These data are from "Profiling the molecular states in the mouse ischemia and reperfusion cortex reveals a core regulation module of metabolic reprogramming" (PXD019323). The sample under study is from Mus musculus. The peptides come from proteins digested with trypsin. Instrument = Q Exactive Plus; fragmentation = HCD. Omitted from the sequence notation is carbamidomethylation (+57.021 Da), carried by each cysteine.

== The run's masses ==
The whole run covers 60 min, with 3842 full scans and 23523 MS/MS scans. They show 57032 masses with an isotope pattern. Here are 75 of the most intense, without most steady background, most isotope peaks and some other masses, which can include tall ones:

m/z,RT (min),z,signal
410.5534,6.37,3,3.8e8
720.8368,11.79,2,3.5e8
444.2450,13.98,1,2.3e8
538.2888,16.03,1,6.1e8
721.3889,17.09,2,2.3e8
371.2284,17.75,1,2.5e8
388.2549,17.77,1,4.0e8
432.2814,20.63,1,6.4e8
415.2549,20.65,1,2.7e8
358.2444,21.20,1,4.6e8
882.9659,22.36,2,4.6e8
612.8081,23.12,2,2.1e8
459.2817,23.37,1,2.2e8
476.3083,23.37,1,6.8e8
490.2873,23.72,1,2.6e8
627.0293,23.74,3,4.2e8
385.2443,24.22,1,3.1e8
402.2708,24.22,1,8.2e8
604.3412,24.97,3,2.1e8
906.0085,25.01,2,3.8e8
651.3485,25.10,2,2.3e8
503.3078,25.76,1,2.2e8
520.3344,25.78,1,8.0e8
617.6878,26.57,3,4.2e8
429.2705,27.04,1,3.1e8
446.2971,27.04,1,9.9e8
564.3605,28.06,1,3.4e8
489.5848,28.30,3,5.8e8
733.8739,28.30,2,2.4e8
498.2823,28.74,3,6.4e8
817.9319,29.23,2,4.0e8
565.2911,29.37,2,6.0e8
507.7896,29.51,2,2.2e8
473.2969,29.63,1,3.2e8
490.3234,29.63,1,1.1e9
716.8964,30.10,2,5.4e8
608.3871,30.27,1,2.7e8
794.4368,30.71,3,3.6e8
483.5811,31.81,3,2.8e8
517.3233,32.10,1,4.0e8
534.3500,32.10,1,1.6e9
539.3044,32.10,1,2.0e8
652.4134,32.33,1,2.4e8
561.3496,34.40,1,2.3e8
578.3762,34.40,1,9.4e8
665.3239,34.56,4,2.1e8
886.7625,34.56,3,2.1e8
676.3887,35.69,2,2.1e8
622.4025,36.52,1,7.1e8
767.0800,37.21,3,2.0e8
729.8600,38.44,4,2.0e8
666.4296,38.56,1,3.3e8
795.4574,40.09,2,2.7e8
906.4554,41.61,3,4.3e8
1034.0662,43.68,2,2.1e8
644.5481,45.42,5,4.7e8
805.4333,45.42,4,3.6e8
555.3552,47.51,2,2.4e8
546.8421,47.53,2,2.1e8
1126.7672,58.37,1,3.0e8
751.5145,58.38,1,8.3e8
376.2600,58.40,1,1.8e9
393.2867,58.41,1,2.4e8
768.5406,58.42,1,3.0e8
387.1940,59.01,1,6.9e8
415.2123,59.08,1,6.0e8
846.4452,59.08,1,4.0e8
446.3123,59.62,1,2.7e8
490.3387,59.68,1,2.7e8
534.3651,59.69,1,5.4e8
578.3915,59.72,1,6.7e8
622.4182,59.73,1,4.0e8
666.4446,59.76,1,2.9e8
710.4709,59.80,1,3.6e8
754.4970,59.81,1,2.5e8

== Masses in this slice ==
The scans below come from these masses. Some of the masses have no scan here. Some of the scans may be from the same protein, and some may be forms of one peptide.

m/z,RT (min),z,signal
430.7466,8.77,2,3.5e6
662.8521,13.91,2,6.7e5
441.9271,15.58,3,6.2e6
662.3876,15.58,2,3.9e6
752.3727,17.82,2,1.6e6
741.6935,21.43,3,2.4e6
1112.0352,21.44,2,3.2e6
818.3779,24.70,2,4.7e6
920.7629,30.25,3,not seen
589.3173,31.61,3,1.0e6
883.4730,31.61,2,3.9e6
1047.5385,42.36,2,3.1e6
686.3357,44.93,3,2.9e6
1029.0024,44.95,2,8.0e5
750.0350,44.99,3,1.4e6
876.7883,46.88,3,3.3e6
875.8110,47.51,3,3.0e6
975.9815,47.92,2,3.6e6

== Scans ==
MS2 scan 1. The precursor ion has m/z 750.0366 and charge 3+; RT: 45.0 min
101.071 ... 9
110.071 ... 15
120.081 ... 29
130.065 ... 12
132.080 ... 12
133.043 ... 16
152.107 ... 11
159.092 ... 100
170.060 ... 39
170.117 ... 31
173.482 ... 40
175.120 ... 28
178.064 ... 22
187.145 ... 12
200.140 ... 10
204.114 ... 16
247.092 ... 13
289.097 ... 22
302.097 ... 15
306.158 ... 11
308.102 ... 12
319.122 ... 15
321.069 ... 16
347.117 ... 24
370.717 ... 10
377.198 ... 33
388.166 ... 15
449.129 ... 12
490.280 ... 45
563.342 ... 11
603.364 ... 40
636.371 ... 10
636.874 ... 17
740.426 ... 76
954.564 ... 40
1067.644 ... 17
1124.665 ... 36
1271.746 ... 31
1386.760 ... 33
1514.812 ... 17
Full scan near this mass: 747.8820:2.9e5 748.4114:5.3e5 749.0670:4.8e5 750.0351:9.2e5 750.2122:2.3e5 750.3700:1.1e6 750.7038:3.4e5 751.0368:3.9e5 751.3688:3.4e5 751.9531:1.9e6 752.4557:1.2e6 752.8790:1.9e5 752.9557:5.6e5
Peptide candidates:
1. WCCQVQDFGLK[hydroxyisobutyryl]HLLAMR (prob. 90%)
Interpreted peaks:
101.071 ... 9 imm. Q
110.071 ... 15 imm. H
120.081 ... 29 imm. F
130.065 ... 12 ?
132.080 ... 12 ?
133.043 ... 16 imm. C(cam)
152.107 ... 11 ?
159.092 ... 100 imm. W
170.060 ... 39 ?
170.117 ... 31 ?
173.482 ... 40 ?
175.120 ... 28 y1
178.064 ... 22 ?
187.145 ... 12 ?
200.140 ... 10 ?
204.114 ... 16 ?
247.092 ... 13 ?
289.097 ... 22 int. CQ
302.097 ... 15 ?
306.158 ... 11 y2
308.102 ... 12 ?
319.122 ... 15 a2
321.069 ... 16 int. CC
347.117 ... 24 b2
370.717 ... 10 y6^2
377.198 ... 33 y3
388.166 ... 15 int. CQV
449.129 ... 12 int. CCQ
490.280 ... 45 y4
563.342 ... 11 ?
603.364 ... 40 y5
636.371 ... 10 y10^2
636.874 ... 17 ?
740.426 ... 76 y6
954.564 ... 40 y7
1067.644 ... 17 y8
1124.665 ... 36 y9
1271.746 ... 31 y10
1386.760 ... 33 y11
1514.812 ... 17 y12

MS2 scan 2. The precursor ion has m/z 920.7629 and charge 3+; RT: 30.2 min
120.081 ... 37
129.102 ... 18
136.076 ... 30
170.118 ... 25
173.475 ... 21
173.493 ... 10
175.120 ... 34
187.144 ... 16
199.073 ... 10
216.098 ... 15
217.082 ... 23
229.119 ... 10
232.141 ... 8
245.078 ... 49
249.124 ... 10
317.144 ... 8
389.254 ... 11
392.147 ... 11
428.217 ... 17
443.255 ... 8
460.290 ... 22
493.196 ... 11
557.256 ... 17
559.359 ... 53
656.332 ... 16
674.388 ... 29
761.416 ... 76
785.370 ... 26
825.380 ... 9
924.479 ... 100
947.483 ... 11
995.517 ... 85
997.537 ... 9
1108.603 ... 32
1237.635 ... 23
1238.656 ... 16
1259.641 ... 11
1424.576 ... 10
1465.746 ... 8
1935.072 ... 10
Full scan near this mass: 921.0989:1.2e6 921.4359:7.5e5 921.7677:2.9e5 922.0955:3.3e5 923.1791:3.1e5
Peptide candidates:
1. DEFTNTCPSDKEVEIAYSDVAK[hydroxyisobutyryl]R (prob. 90%)
Interpreted peaks:
120.081 ... 37 imm. F
129.102 ... 18 ?
136.076 ... 30 imm. Y
170.118 ... 25 ?
173.475 ... 21 ?
173.493 ... 10 ?
175.120 ... 34 y1
187.144 ... 16 ?
199.073 ... 10 ?
216.098 ... 15 int. TN
217.082 ... 23 a2
229.119 ... 10 int. EV
232.141 ... 8 ?
245.078 ... 49 b2
249.124 ... 10 int. FT
317.144 ... 8 ?
389.254 ... 11 y2
392.147 ... 11 b3
428.217 ... 17 int. PSDK
443.255 ... 8 y3-NH3
460.290 ... 22 y3
493.196 ... 11 b4
557.256 ... 17 int. PSDKE
559.359 ... 53 y4
656.332 ... 16 int. PSDKEV
674.388 ... 29 y5
761.416 ... 76 y6
785.370 ... 26 ?
825.380 ... 9 ?
924.479 ... 100 y7
947.483 ... 11 ?
995.517 ... 85 y8
997.537 ... 9 ?
1108.603 ... 32 y9
1237.635 ... 23 y10
1238.656 ... 16 ?
1259.641 ... 11 ?
1424.576 ... 10 b12
1465.746 ... 8 y12
1935.072 ... 10 ?

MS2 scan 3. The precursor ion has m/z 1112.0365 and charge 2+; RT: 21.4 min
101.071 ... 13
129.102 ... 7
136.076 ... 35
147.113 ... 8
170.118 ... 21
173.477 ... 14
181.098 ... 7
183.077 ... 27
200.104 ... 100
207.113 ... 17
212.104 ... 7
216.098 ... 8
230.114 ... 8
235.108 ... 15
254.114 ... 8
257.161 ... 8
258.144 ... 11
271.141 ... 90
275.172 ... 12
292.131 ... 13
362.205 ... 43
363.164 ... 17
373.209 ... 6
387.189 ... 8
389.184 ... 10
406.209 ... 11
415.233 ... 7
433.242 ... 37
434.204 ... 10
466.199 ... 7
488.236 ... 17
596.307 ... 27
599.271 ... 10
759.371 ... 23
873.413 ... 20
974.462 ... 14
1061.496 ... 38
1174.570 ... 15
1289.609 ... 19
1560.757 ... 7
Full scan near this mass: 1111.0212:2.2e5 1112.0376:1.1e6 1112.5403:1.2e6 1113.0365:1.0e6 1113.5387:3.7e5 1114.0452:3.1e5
Peptide candidates:
1. AQAYQTGK[hydroxyisobutyryl]DISTNYYASQK (prob. 90%)
Interpreted peaks:
101.071 ... 13 imm. Q
129.102 ... 7 y1-H2O
136.076 ... 35 imm. Y
147.113 ... 8 y1
170.118 ... 21 ?
173.477 ... 14 ?
181.098 ... 7 ?
183.077 ... 27 b2-NH3
200.104 ... 100 b2
207.113 ... 17 int. AY-CO
212.104 ... 7 int. QT-H2O
216.098 ... 8 int. TN
230.114 ... 8 int. QT
235.108 ... 15 int. AY
254.114 ... 8 b3-NH3
257.161 ... 8 y2-H2O
258.144 ... 11 y2-NH3
271.141 ... 90 b3
275.172 ... 12 y2
292.131 ... 13 int. YQ
362.205 ... 43 y3
363.164 ... 17 ?
373.209 ... 6 int. TGK[hydroxyisobutyryl]
387.189 ... 8 int. GK[hydroxyisobutyryl]D
389.184 ... 10 ?
406.209 ... 11 a4
415.233 ... 7 y4-H2O
433.242 ... 37 y4
434.204 ... 10 b4
466.199 ... 7 ?
488.236 ... 17 int. TGK[hydroxyisobutyryl]D
596.307 ... 27 y5
599.271 ... 10 ?
759.371 ... 23 y6
873.413 ... 20 y7
974.462 ... 14 y8
1061.496 ... 38 y9
1174.570 ... 15 y10
1289.609 ... 19 y11
1560.757 ... 7 y13

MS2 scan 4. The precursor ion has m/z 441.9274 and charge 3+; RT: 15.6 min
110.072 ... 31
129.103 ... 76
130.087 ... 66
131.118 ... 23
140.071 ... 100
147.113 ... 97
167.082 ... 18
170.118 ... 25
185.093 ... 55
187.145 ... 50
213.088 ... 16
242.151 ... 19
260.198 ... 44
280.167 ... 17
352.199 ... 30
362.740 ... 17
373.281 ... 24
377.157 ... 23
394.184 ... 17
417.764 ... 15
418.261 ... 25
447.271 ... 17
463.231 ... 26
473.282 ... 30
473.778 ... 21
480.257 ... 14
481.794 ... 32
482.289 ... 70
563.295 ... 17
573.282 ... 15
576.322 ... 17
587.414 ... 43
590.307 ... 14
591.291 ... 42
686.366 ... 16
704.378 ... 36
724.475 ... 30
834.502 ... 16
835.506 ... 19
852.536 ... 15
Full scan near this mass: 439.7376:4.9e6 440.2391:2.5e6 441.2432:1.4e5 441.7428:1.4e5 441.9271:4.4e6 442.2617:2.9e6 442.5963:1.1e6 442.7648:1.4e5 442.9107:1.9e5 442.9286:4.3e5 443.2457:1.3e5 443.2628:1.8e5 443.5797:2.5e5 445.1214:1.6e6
Peptide candidates:
1. ETLQQHK[hydroxyisobutyryl]LLK (prob. 90%)
Interpreted peaks:
110.072 ... 31 imm. H
129.103 ... 76 y1-H2O
130.087 ... 66 y1-NH3
131.118 ... 23 ?
140.071 ... 100 ?
147.113 ... 97 y1
167.082 ... 18 ?
170.118 ... 25 ?
185.093 ... 55 ?
187.145 ... 50 y3^2
213.088 ... 16 b2-H2O
242.151 ... 19 int. LQ
260.198 ... 44 y2
280.167 ... 17 ?
352.199 ... 30 int. HK[hydroxyisobutyryl]
362.740 ... 17 y5^2
373.281 ... 24 y3
377.157 ... 23 ?
394.184 ... 17 int. QQH
417.764 ... 15 ?
418.261 ... 25 y6-NH3^2
447.271 ... 17 ?
463.231 ... 26 ?
473.282 ... 30 ?
473.778 ... 21 ?
480.257 ... 14 int. QHK[hydroxyisobutyryl]
481.794 ... 32 ?
482.289 ... 70 y7-NH3^2
563.295 ... 17 ?
573.282 ... 15 ?
576.322 ... 17 ?
587.414 ... 43 y4
590.307 ... 14 ?
591.291 ... 42 ?
686.366 ... 16 ?
704.378 ... 36 ?
724.475 ... 30 y5
834.502 ... 16 ?
835.506 ... 19 y6-NH3
852.536 ... 15 y6

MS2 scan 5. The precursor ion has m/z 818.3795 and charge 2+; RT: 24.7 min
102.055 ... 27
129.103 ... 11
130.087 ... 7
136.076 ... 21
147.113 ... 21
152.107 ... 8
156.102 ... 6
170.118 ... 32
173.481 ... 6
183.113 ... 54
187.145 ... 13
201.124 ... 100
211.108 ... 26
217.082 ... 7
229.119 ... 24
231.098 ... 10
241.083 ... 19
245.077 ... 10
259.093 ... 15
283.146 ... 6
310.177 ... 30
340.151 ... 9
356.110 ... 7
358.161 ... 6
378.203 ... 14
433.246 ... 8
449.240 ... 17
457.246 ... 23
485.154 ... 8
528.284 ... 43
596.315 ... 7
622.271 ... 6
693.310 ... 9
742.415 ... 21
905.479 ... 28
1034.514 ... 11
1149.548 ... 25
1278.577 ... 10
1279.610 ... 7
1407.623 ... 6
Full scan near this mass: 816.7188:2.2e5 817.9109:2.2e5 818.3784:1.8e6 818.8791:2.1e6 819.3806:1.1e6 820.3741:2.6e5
Peptide candidates:
1. EVEEDEYK[hydroxyisobutyryl]AFYK (prob. 90%)
Interpreted peaks:
102.055 ... 27 a1
129.103 ... 11 y1-H2O
130.087 ... 7 y1-NH3
136.076 ... 21 imm. Y
147.113 ... 21 y1
152.107 ... 8 ?
156.102 ... 6 ?
170.118 ... 32 ?
173.481 ... 6 ?
183.113 ... 54 ?
187.145 ... 13 ?
201.124 ... 100 a2
211.108 ... 26 b2-H2O
217.082 ... 7 int. ED-CO
229.119 ... 24 b2
231.098 ... 10 int. EE-CO
241.083 ... 19 int. EE-H2O
245.077 ... 10 int. ED
259.093 ... 15 int. EE
283.146 ... 6 ?
310.177 ... 30 y2
340.151 ... 9 b3-H2O
356.110 ... 7 ?
358.161 ... 6 b3
378.203 ... 14 int. YK[hydroxyisobutyryl]
433.246 ... 8 int. K[hydroxyisobutyryl]AF
449.240 ... 17 int. YK[hydroxyisobutyryl]A
457.246 ... 23 y3
485.154 ... 8 ?
528.284 ... 43 y4
596.315 ... 7 ?
622.271 ... 6 int. DEYK[hydroxyisobutyryl]
693.310 ... 9 ?
742.415 ... 21 y5
905.479 ... 28 y6
1034.514 ... 11 y7
1149.548 ... 25 y8
1278.577 ... 10 ?
1279.610 ... 7 ?
1407.623 ... 6 y10

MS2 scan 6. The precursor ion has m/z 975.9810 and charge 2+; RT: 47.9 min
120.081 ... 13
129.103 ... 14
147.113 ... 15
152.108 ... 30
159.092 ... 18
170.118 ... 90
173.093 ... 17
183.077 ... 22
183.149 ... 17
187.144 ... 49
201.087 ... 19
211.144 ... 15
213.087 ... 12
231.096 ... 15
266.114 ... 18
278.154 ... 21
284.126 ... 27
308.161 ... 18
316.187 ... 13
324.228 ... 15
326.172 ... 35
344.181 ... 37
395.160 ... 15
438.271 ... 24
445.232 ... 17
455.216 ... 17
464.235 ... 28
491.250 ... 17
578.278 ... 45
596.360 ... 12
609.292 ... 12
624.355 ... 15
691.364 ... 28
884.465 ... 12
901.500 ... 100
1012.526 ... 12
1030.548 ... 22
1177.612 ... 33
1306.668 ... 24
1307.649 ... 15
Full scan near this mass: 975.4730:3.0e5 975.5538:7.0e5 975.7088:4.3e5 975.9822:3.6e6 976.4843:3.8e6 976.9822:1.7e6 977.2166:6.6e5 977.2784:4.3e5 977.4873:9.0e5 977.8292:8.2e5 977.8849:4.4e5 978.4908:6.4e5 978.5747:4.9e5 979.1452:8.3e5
Peptide candidates:
1. EATEK[hydroxyisobutyryl]EFEPLLNWMK (prob. 90%)
Interpreted peaks:
120.081 ... 13 imm. F
129.103 ... 14 y1-H2O
147.113 ... 15 y1
152.108 ... 30 ?
159.092 ... 18 imm. W
170.118 ... 90 ?
173.093 ... 17 a2
183.077 ... 22 b2-H2O
183.149 ... 17 int. PL-CO
187.144 ... 49 ?
201.087 ... 19 b2
211.144 ... 15 int. PL
213.087 ... 12 ?
231.096 ... 15 ?
266.114 ... 18 ?
278.154 ... 21 y2
284.126 ... 27 b3-H2O
308.161 ... 18 ?
316.187 ... 13 int. EK[hydroxyisobutyryl]-CO
324.228 ... 15 int. PLL
326.172 ... 35 int. EK[hydroxyisobutyryl]-H2O
344.181 ... 37 int. EK[hydroxyisobutyryl]
395.160 ... 15 ?
438.271 ... 24 int. PLLN
445.232 ... 17 int. TEK[hydroxyisobutyryl]
455.216 ... 17 ?
464.235 ... 28 y3
491.250 ... 17 int. K[hydroxyisobutyryl]EF
578.278 ... 45 y4
596.360 ... 12 ?
609.292 ... 12 ?
624.355 ... 15 int. PLLNW
691.364 ... 28 y5
884.465 ... 12 ?
901.500 ... 100 y7
1012.526 ... 12 y8-H2O
1030.548 ... 22 y8
1177.612 ... 33 y9
1306.668 ... 24 ?
1307.649 ... 15 ?

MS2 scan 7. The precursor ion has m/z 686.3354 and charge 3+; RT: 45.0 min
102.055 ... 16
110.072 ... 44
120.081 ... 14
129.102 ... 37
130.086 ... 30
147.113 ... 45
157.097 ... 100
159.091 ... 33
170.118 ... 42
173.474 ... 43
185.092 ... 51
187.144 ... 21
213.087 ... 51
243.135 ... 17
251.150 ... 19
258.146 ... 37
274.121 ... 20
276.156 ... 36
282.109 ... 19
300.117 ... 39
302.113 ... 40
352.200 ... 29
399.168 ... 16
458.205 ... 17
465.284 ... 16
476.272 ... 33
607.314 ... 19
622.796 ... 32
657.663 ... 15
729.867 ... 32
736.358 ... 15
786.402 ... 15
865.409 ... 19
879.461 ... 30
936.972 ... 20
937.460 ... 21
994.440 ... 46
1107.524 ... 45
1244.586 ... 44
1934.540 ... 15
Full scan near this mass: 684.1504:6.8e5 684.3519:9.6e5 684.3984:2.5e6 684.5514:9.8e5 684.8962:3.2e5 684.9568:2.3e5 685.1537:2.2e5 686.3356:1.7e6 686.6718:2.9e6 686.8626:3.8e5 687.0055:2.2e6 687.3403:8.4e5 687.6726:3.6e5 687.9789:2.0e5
Peptide candidates:
1. SPDWIK[hydroxyisobutyryl]HLEEEMSLEK (prob. 90%)
Interpreted peaks:
102.055 ... 16 imm. E
110.072 ... 44 imm. H
120.081 ... 14 ?
129.102 ... 37 y1-H2O
130.086 ... 30 y1-NH3
147.113 ... 45 y1
157.097 ... 100 a2
159.091 ... 33 imm. W
170.118 ... 42 ?
173.474 ... 43 ?
185.092 ... 51 b2
187.144 ... 21 ?
213.087 ... 51 int. PD
243.135 ... 17 int. LE
251.150 ... 19 int. HL
258.146 ... 37 y2-H2O
274.121 ... 20 int. DW-CO
276.156 ... 36 y2
282.109 ... 19 b3-H2O
300.117 ... 39 b3
302.113 ... 40 int. DW
352.200 ... 29 int. K[hydroxyisobutyryl]H
399.168 ... 16 int. PDW
458.205 ... 17 ?
465.284 ... 16 int. IK[hydroxyisobutyryl]H
476.272 ... 33 y4
607.314 ... 19 y5
622.796 ... 32 y10^2
657.663 ... 15 ?
729.867 ... 32 y11^2
736.358 ... 15 y6
786.402 ... 15 y12^2
865.409 ... 19 y7
879.461 ... 30 ?
936.972 ... 20 ?
937.460 ... 21 ?
994.440 ... 46 y8
1107.524 ... 45 y9
1244.586 ... 44 y10
1934.540 ... 15 ?

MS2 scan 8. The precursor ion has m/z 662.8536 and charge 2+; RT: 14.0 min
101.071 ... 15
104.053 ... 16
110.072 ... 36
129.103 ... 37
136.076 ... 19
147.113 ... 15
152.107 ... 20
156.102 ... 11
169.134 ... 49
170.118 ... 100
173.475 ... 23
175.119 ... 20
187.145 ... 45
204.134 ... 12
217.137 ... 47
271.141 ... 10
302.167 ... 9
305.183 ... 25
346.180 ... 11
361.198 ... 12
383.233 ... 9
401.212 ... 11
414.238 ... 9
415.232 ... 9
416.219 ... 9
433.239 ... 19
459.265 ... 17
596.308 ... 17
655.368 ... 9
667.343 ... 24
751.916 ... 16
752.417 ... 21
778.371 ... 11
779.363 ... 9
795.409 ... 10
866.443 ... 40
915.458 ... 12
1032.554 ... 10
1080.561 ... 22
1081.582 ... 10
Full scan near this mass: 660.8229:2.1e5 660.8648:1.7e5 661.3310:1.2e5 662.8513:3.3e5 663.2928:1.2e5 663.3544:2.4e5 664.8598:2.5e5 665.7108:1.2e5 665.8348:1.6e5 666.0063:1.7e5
Peptide candidates:
1. IMK[hydroxyisobutyryl]AQAYQTGK (prob. 90%)
Interpreted peaks:
101.071 ... 15 imm. Q
104.053 ... 16 imm. M
110.072 ... 36 ?
129.103 ... 37 y1-H2O
136.076 ... 19 imm. Y
147.113 ... 15 y1
152.107 ... 20 ?
156.102 ... 11 ?
169.134 ... 49 ?
170.118 ... 100 ?
173.475 ... 23 ?
175.119 ... 20 ?
187.145 ... 45 ?
204.134 ... 12 y2
217.137 ... 47 a2
271.141 ... 10 int. AQA
302.167 ... 9 ?
305.183 ... 25 y3
346.180 ... 11 ?
361.198 ... 12 ?
383.233 ... 9 ?
401.212 ... 11 ?
414.238 ... 9 int. K[hydroxyisobutyryl]AQ
415.232 ... 9 y4-H2O
416.219 ... 9 y4-NH3
433.239 ... 19 y4
459.265 ... 17 b3
596.308 ... 17 y5
655.368 ... 9 ?
667.343 ... 24 y6
751.916 ... 16 ?
752.417 ... 21 ?
778.371 ... 11 y7-NH3
779.363 ... 9 ?
795.409 ... 10 y7
866.443 ... 40 y8
915.458 ... 12 ?
1032.554 ... 10 ?
1080.561 ... 22 y9
1081.582 ... 10 ?

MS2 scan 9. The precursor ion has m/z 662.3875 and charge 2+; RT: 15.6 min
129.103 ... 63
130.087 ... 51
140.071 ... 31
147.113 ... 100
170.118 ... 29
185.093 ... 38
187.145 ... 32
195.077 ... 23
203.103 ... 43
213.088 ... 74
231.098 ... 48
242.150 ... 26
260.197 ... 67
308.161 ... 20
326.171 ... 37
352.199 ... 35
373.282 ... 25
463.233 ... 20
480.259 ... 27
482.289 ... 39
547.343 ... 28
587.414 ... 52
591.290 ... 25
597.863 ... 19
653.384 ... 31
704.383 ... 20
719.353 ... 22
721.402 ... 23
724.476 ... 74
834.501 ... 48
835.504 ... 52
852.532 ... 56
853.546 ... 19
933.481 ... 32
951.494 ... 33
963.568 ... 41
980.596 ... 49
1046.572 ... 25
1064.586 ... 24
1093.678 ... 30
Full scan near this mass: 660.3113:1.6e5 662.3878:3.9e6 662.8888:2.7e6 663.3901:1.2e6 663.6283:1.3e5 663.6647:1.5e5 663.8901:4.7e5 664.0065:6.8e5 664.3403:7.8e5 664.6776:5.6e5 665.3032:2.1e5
The same neutral mass as scan 4, in a different charge state and at about the same time. The peaks in common include scan 4's y1, y2, y3, y4, y5 and y6.
Peptide candidates:
1. ETLQQHK[hydroxyisobutyryl]LLK (prob. 90%)
Interpreted peaks:
129.103 ... 63 y1-H2O
130.087 ... 51 y1-NH3
140.071 ... 31 ?
147.113 ... 100 y1
170.118 ... 29 ?
185.093 ... 38 ?
187.145 ... 32 ?
195.077 ... 23 ?
203.103 ... 43 a2
213.088 ... 74 b2-H2O
231.098 ... 48 b2
242.150 ... 26 int. LQ
260.197 ... 67 y2
308.161 ... 20 ?
326.171 ... 37 b3-H2O
352.199 ... 35 int. HK[hydroxyisobutyryl]
373.282 ... 25 y3
463.233 ... 20 ?
480.259 ... 27 int. QHK[hydroxyisobutyryl]
482.289 ... 39 y7-NH3^2
547.343 ... 28 y8^2
587.414 ... 52 y4
591.290 ... 25 ?
597.863 ... 19 y9^2
653.384 ... 31 prec-H2O^2
704.383 ... 20 ?
719.353 ... 22 b6-H2O
721.402 ... 23 ?
724.476 ... 74 y5
834.501 ... 48 ?
835.504 ... 52 y6-NH3
852.532 ... 56 y6
853.546 ... 19 ?
933.481 ... 32 b7-H2O
951.494 ... 33 b7
963.568 ... 41 y7-NH3
980.596 ... 49 y7
1046.572 ... 25 b8-H2O
1064.586 ... 24 b8
1093.678 ... 30 y8

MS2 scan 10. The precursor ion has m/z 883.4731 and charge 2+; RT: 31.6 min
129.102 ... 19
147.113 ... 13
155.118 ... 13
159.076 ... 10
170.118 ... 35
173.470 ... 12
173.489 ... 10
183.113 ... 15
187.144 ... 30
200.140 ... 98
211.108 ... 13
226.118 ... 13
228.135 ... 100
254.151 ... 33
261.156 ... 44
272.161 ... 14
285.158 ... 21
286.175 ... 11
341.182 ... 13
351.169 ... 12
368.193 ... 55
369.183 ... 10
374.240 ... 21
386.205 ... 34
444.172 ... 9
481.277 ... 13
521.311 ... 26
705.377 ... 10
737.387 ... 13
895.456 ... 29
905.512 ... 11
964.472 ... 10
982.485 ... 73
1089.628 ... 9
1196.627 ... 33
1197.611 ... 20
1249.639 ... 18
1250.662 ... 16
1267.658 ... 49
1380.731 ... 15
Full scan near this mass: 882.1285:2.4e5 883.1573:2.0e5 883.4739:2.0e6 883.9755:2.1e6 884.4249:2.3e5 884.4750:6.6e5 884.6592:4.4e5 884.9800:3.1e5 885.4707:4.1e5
Peptide candidates:
1. NLGTIAK[hydroxyisobutyryl]SGTSEFLNK (prob. 90%)
Interpreted peaks:
129.102 ... 19 y1-H2O
147.113 ... 13 y1
155.118 ... 13 ?
159.076 ... 10 int. GT
170.118 ... 35 ?
173.470 ... 12 ?
173.489 ... 10 ?
183.113 ... 15 ?
187.144 ... 30 ?
200.140 ... 98 a2
211.108 ... 13 b2-NH3
226.118 ... 13 ?
228.135 ... 100 b2
254.151 ... 33 int. LGT-H2O
261.156 ... 44 y2
272.161 ... 14 int. LGT
285.158 ... 21 b3
286.175 ... 11 int. AK[hydroxyisobutyryl]
341.182 ... 13 ?
351.169 ... 12 ?
368.193 ... 55 b4-H2O
369.183 ... 10 b4-NH3
374.240 ... 21 y3
386.205 ... 34 b4
444.172 ... 9 ?
481.277 ... 13 b5-H2O
521.311 ... 26 y4
705.377 ... 10 ?
737.387 ... 13 y6
895.456 ... 29 y8
905.512 ... 11 ?
964.472 ... 10 y9-H2O
982.485 ... 73 y9
1089.628 ... 9 ?
1196.627 ... 33 y10
1197.611 ... 20 ?
1249.639 ... 18 y11-H2O
1250.662 ... 16 ?
1267.658 ... 49 y11
1380.731 ... 15 y12

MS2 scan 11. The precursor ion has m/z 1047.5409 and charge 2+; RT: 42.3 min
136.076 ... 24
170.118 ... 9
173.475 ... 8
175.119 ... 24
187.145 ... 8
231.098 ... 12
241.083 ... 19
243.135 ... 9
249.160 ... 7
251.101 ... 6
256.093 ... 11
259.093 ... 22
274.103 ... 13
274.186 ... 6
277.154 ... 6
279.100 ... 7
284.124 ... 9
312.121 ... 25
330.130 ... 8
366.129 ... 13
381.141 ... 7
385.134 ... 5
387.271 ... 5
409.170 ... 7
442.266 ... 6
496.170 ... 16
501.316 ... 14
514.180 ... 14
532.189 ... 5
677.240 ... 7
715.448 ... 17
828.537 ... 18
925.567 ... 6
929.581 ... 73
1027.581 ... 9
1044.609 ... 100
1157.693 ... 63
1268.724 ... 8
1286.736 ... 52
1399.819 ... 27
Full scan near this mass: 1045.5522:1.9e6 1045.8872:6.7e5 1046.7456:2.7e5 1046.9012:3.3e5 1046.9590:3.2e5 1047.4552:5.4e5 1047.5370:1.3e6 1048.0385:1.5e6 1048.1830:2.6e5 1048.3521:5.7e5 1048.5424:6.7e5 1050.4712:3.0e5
Peptide candidates:
1. EEASDYLELDTIK[hydroxyisobutyryl]NLVR (prob. 90%)
Interpreted peaks:
136.076 ... 24 imm. Y
170.118 ... 9 ?
173.475 ... 8 ?
175.119 ... 24 y1
187.145 ... 8 ?
231.098 ... 12 a2
241.083 ... 19 b2-H2O
243.135 ... 9 int. LE
249.160 ... 7 int. YL-CO
251.101 ... 6 int. DY-CO
256.093 ... 11 int. ASD-H2O
259.093 ... 22 b2
274.103 ... 13 int. ASD
274.186 ... 6 y2
277.154 ... 6 int. YL
279.100 ... 7 int. DY
284.124 ... 9 ?
312.121 ... 25 b3-H2O
330.130 ... 8 b3
366.129 ... 13 int. SDY
381.141 ... 7 ?
385.134 ... 5 ?
387.271 ... 5 y3
409.170 ... 7 ?
442.266 ... 6 int. IK[hydroxyisobutyryl]N
496.170 ... 16 ?
501.316 ... 14 y4
514.180 ... 14 b5-H2O
532.189 ... 5 b5
677.240 ... 7 b6-H2O
715.448 ... 17 y5
828.537 ... 18 y6
925.567 ... 6 ?
929.581 ... 73 y7
1027.581 ... 9 y8-NH3
1044.609 ... 100 y8
1157.693 ... 63 y9
1268.724 ... 8 y10-H2O
1286.736 ... 52 y10
1399.819 ... 27 y11

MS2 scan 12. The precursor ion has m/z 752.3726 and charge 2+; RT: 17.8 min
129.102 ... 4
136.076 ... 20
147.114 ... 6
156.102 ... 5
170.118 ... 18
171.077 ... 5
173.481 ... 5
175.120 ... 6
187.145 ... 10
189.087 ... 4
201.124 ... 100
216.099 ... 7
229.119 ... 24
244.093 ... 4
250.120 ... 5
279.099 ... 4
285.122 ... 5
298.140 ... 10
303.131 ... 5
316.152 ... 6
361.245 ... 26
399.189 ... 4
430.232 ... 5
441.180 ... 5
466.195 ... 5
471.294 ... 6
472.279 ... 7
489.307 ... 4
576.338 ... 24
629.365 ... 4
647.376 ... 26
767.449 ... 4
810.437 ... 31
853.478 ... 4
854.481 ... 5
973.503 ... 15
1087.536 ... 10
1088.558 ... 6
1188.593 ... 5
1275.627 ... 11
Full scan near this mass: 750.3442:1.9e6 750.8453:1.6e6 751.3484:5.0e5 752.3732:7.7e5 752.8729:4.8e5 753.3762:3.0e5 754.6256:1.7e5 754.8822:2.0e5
Peptide candidates:
1. DISTNYYASQK[hydroxyisobutyryl]K (prob. 90%)
Interpreted peaks:
129.102 ... 4 y1-H2O
136.076 ... 20 imm. Y
147.114 ... 6 y1
156.102 ... 5 ?
170.118 ... 18 ?
171.077 ... 5 int. ST-H2O
173.481 ... 5 ?
175.120 ... 6 ?
187.145 ... 10 ?
189.087 ... 4 int. ST
201.124 ... 100 a2
216.099 ... 7 int. TN
229.119 ... 24 b2
244.093 ... 4 ?
250.120 ... 5 ?
279.099 ... 4 ?
285.122 ... 5 int. STN-H2O
298.140 ... 10 b3-H2O
303.131 ... 5 int. STN
316.152 ... 6 b3
361.245 ... 26 y2
399.189 ... 4 b4-H2O
430.232 ... 5 int. SQK[hydroxyisobutyryl]
441.180 ... 5 int. NYY
466.195 ... 5 int. STNY
471.294 ... 6 y3-H2O
472.279 ... 7 y3-NH3
489.307 ... 4 y3
576.338 ... 24 y4
629.365 ... 4 y5-H2O
647.376 ... 26 y5
767.449 ... 4 ?
810.437 ... 31 y6
853.478 ... 4 ?
854.481 ... 5 ?
973.503 ... 15 y7
1087.536 ... 10 y8
1088.558 ... 6 ?
1188.593 ... 5 y9
1275.627 ... 11 y10

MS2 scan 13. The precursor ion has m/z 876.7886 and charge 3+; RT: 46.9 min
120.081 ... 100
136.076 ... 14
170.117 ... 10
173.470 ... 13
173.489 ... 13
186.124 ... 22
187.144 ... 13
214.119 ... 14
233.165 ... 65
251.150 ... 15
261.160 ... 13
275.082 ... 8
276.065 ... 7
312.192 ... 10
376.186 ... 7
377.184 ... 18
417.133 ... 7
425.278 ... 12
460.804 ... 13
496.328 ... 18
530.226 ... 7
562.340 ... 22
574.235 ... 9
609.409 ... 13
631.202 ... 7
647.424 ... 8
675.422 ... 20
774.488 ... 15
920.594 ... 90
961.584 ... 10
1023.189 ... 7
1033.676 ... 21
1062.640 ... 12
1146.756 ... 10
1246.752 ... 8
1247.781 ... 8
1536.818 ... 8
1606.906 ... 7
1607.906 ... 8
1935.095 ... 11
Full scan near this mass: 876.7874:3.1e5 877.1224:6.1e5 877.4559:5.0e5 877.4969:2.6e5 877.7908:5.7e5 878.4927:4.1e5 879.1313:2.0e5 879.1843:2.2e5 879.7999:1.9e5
Peptide candidates:
1. FLDGDEMTLADCNLLPK[hydroxyisobutyryl]LHIVK (prob. 40%)
Interpreted peaks:
120.081 ... 100 imm. F
136.076 ... 14 ?
170.117 ... 10 ?
173.470 ... 13 ?
173.489 ... 13 ?
186.124 ... 22 ?
187.144 ... 13 ?
214.119 ... 14 ?
233.165 ... 65 a2
251.150 ... 15 int. LH
261.160 ... 13 b2
275.082 ... 8 int. CN
276.065 ... 7 int. DC
312.192 ... 10 int. PK[hydroxyisobutyryl]
376.186 ... 7 b3
377.184 ... 18 ?
417.133 ... 7 ?
425.278 ... 12 int. LPK[hydroxyisobutyryl]
460.804 ... 13 y7^2
496.328 ... 18 y4
530.226 ... 7 b5-H2O
562.340 ... 22 ?
574.235 ... 9 ?
609.409 ... 13 y5
631.202 ... 7 ?
647.424 ... 8 ?
675.422 ... 20 int. PK[hydroxyisobutyryl]LHI
774.488 ... 15 int. PK[hydroxyisobutyryl]LHIV
920.594 ... 90 y7
961.584 ... 10 ?
1023.189 ... 7 ?
1033.676 ... 21 y8
1062.640 ... 12 ?
1146.756 ... 10 y9
1246.752 ... 8 ?
1247.781 ... 8 ?
1536.818 ... 8 ?
1606.906 ... 7 y13
1607.906 ... 8 y13+i
1935.095 ... 11 ?

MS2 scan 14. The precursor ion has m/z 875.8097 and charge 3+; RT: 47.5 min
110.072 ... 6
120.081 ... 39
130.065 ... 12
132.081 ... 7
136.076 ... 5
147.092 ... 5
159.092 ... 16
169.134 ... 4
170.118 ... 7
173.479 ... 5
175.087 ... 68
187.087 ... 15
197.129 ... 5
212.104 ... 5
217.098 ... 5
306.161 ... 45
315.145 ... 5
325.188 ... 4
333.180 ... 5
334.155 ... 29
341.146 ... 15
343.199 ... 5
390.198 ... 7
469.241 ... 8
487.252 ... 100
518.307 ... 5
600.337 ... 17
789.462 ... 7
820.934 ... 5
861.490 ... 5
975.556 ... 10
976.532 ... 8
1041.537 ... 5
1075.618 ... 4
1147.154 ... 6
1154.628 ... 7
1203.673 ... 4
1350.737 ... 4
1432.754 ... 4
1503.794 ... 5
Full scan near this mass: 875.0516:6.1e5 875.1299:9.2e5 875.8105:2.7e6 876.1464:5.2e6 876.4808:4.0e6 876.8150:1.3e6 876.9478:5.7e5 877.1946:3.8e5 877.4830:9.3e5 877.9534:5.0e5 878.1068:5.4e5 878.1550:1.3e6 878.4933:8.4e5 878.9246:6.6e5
Peptide candidates:
1. FWAGLTPVLHAK[hydroxyisobutyryl]ELYNVLPGGEK (prob. 35%)
Interpreted peaks:
110.072 ... 6 imm. H
120.081 ... 39 imm. F
130.065 ... 12 ?
132.081 ... 7 ?
136.076 ... 5 imm. Y
147.092 ... 5 ?
159.092 ... 16 imm. W
169.134 ... 4 int. PV-CO
170.118 ... 7 ?
173.479 ... 5 ?
175.087 ... 68 ?
187.087 ... 15 y4-NH3^2
197.129 ... 5 int. PV
212.104 ... 5 int. PGG
217.098 ... 5 ?
306.161 ... 45 a2
315.145 ... 5 int. WAG
325.188 ... 4 int. LPGG
333.180 ... 5 y3
334.155 ... 29 b2
341.146 ... 15 int. PGGE
343.199 ... 5 int. AGLT
390.198 ... 7 y4
469.241 ... 8 y5-H2O
487.252 ... 100 y5
518.307 ... 5 int. PVLHA
600.337 ... 17 y6
789.462 ... 7 ?
820.934 ... 5 y14^2
861.490 ... 5 ?
975.556 ... 10 y17^2
976.532 ... 8 ?
1041.537 ... 5 ?
1075.618 ... 4 ?
1147.154 ... 6 ?
1154.628 ... 7 ?
1203.673 ... 4 ?
1350.737 ... 4 ?
1432.754 ... 4 y12
1503.794 ... 5 y13

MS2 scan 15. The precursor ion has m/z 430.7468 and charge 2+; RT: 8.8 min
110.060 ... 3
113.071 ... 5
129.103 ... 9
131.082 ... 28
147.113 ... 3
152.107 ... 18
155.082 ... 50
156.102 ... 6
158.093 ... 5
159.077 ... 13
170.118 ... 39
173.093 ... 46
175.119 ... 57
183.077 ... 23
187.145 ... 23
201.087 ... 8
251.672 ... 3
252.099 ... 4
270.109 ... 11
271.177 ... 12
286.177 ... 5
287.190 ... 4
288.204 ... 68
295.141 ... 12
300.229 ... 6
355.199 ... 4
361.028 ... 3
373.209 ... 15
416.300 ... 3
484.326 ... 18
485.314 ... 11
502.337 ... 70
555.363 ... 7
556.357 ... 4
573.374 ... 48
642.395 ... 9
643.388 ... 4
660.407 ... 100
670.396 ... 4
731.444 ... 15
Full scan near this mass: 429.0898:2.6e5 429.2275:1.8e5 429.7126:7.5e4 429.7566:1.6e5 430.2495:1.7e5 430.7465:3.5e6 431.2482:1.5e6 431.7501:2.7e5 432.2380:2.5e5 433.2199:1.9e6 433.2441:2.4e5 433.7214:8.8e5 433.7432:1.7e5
Peptide candidates:
1. EASAK[hydroxyisobutyryl]IR (prob. 85%)
2. EASAK[hydroxyisobutyryl]LR (prob. 5%)
Leucine and isoleucine cannot be told apart here.
Interpreted peaks under the best match:
110.060 ... 3 ?
113.071 ... 5 ?
129.103 ... 9 ?
131.082 ... 28 int. AS-CO
147.113 ... 3 ?
152.107 ... 18 ?
155.082 ... 50 ?
156.102 ... 6 ?
158.093 ... 5 y1-NH3
159.077 ... 13 int. AS
170.118 ... 39 ?
173.093 ... 46 a2
175.119 ... 57 y1
183.077 ... 23 b2-H2O
187.145 ... 23 ?
201.087 ... 8 b2
251.672 ... 3 ?
252.099 ... 4 ?
270.109 ... 11 b3-H2O
271.177 ... 12 y2-NH3
286.177 ... 5 int. AK[hydroxyisobutyryl]
287.190 ... 4 y4^2
288.204 ... 68 y2
295.141 ... 12 ?
300.229 ... 6 ?
355.199 ... 4 int. SAK[hydroxyisobutyryl]-H2O
361.028 ... 3 ?
373.209 ... 15 int. SAK[hydroxyisobutyryl]
416.300 ... 3 ?
484.326 ... 18 y3-H2O
485.314 ... 11 y3-NH3
502.337 ... 70 y3
555.363 ... 7 y4-H2O
556.357 ... 4 ?
573.374 ... 48 y4
642.395 ... 9 y5-H2O
643.388 ... 4 ?
660.407 ... 100 y5
670.396 ... 4 ?
731.444 ... 15 y6

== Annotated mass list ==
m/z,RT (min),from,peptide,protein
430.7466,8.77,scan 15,EASAK[hydroxyisobutyryl]IR,Rras2 (or a close relative)
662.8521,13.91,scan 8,IMK[hydroxyisobutyryl]AQAYQTGK,Hsp90b1
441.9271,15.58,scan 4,ETLQQHK[hydroxyisobutyryl]LLK,Hsp90b1
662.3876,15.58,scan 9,ETLQQHK[hydroxyisobutyryl]LLK,Hsp90b1
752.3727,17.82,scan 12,DISTNYYASQK[hydroxyisobutyryl]K,Hsp90b1
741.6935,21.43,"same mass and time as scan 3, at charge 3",AQAYQTGK[hydroxyisobutyryl]DISTNYYASQK,Hsp90b1
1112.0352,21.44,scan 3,AQAYQTGK[hydroxyisobutyryl]DISTNYYASQK,Hsp90b1
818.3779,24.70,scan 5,EVEEDEYK[hydroxyisobutyryl]AFYK,Hsp90b1
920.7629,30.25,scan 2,DEFTNTCPSDKEVEIAYSDVAK[hydroxyisobutyryl]R,Clic4
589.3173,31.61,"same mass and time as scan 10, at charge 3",NLGTIAK[hydroxyisobutyryl]SGTSEFLNK,Hsp90b1
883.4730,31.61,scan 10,NLGTIAK[hydroxyisobutyryl]SGTSEFLNK,Hsp90b1
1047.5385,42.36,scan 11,EEASDYLELDTIK[hydroxyisobutyryl]NLVR,Hsp90b1
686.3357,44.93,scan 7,SPDWIK[hydroxyisobutyryl]HLEEEMSLEK,Synj1
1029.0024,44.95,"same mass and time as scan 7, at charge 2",SPDWIK[hydroxyisobutyryl]HLEEEMSLEK,Synj1
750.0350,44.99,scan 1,WCCQVQDFGLK[hydroxyisobutyryl]HLLAMR,Fbxl16
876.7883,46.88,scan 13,FLDGDEMTLADCNLLPK[hydroxyisobutyryl]LHIVK (only a guess),"Clic4, if the peptide is right"
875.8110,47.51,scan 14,FWAGLTPVLHAK[hydroxyisobutyryl]ELYNVLPGGEK (only a guess),"Fbxl16, if the peptide is right"
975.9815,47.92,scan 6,EATEK[hydroxyisobutyryl]EFEPLLNWMK,Hsp90b1

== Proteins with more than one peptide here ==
- Scans 3, 4, 5, 6, 8, 9, 10, 11 and 12: 8 peptides of Endoplasmin (Hsp90b1, P08113). These scans cover residues 162-177, 253-269, 349-360, 449-458, 609-623 and 661-683 of its 802 residues.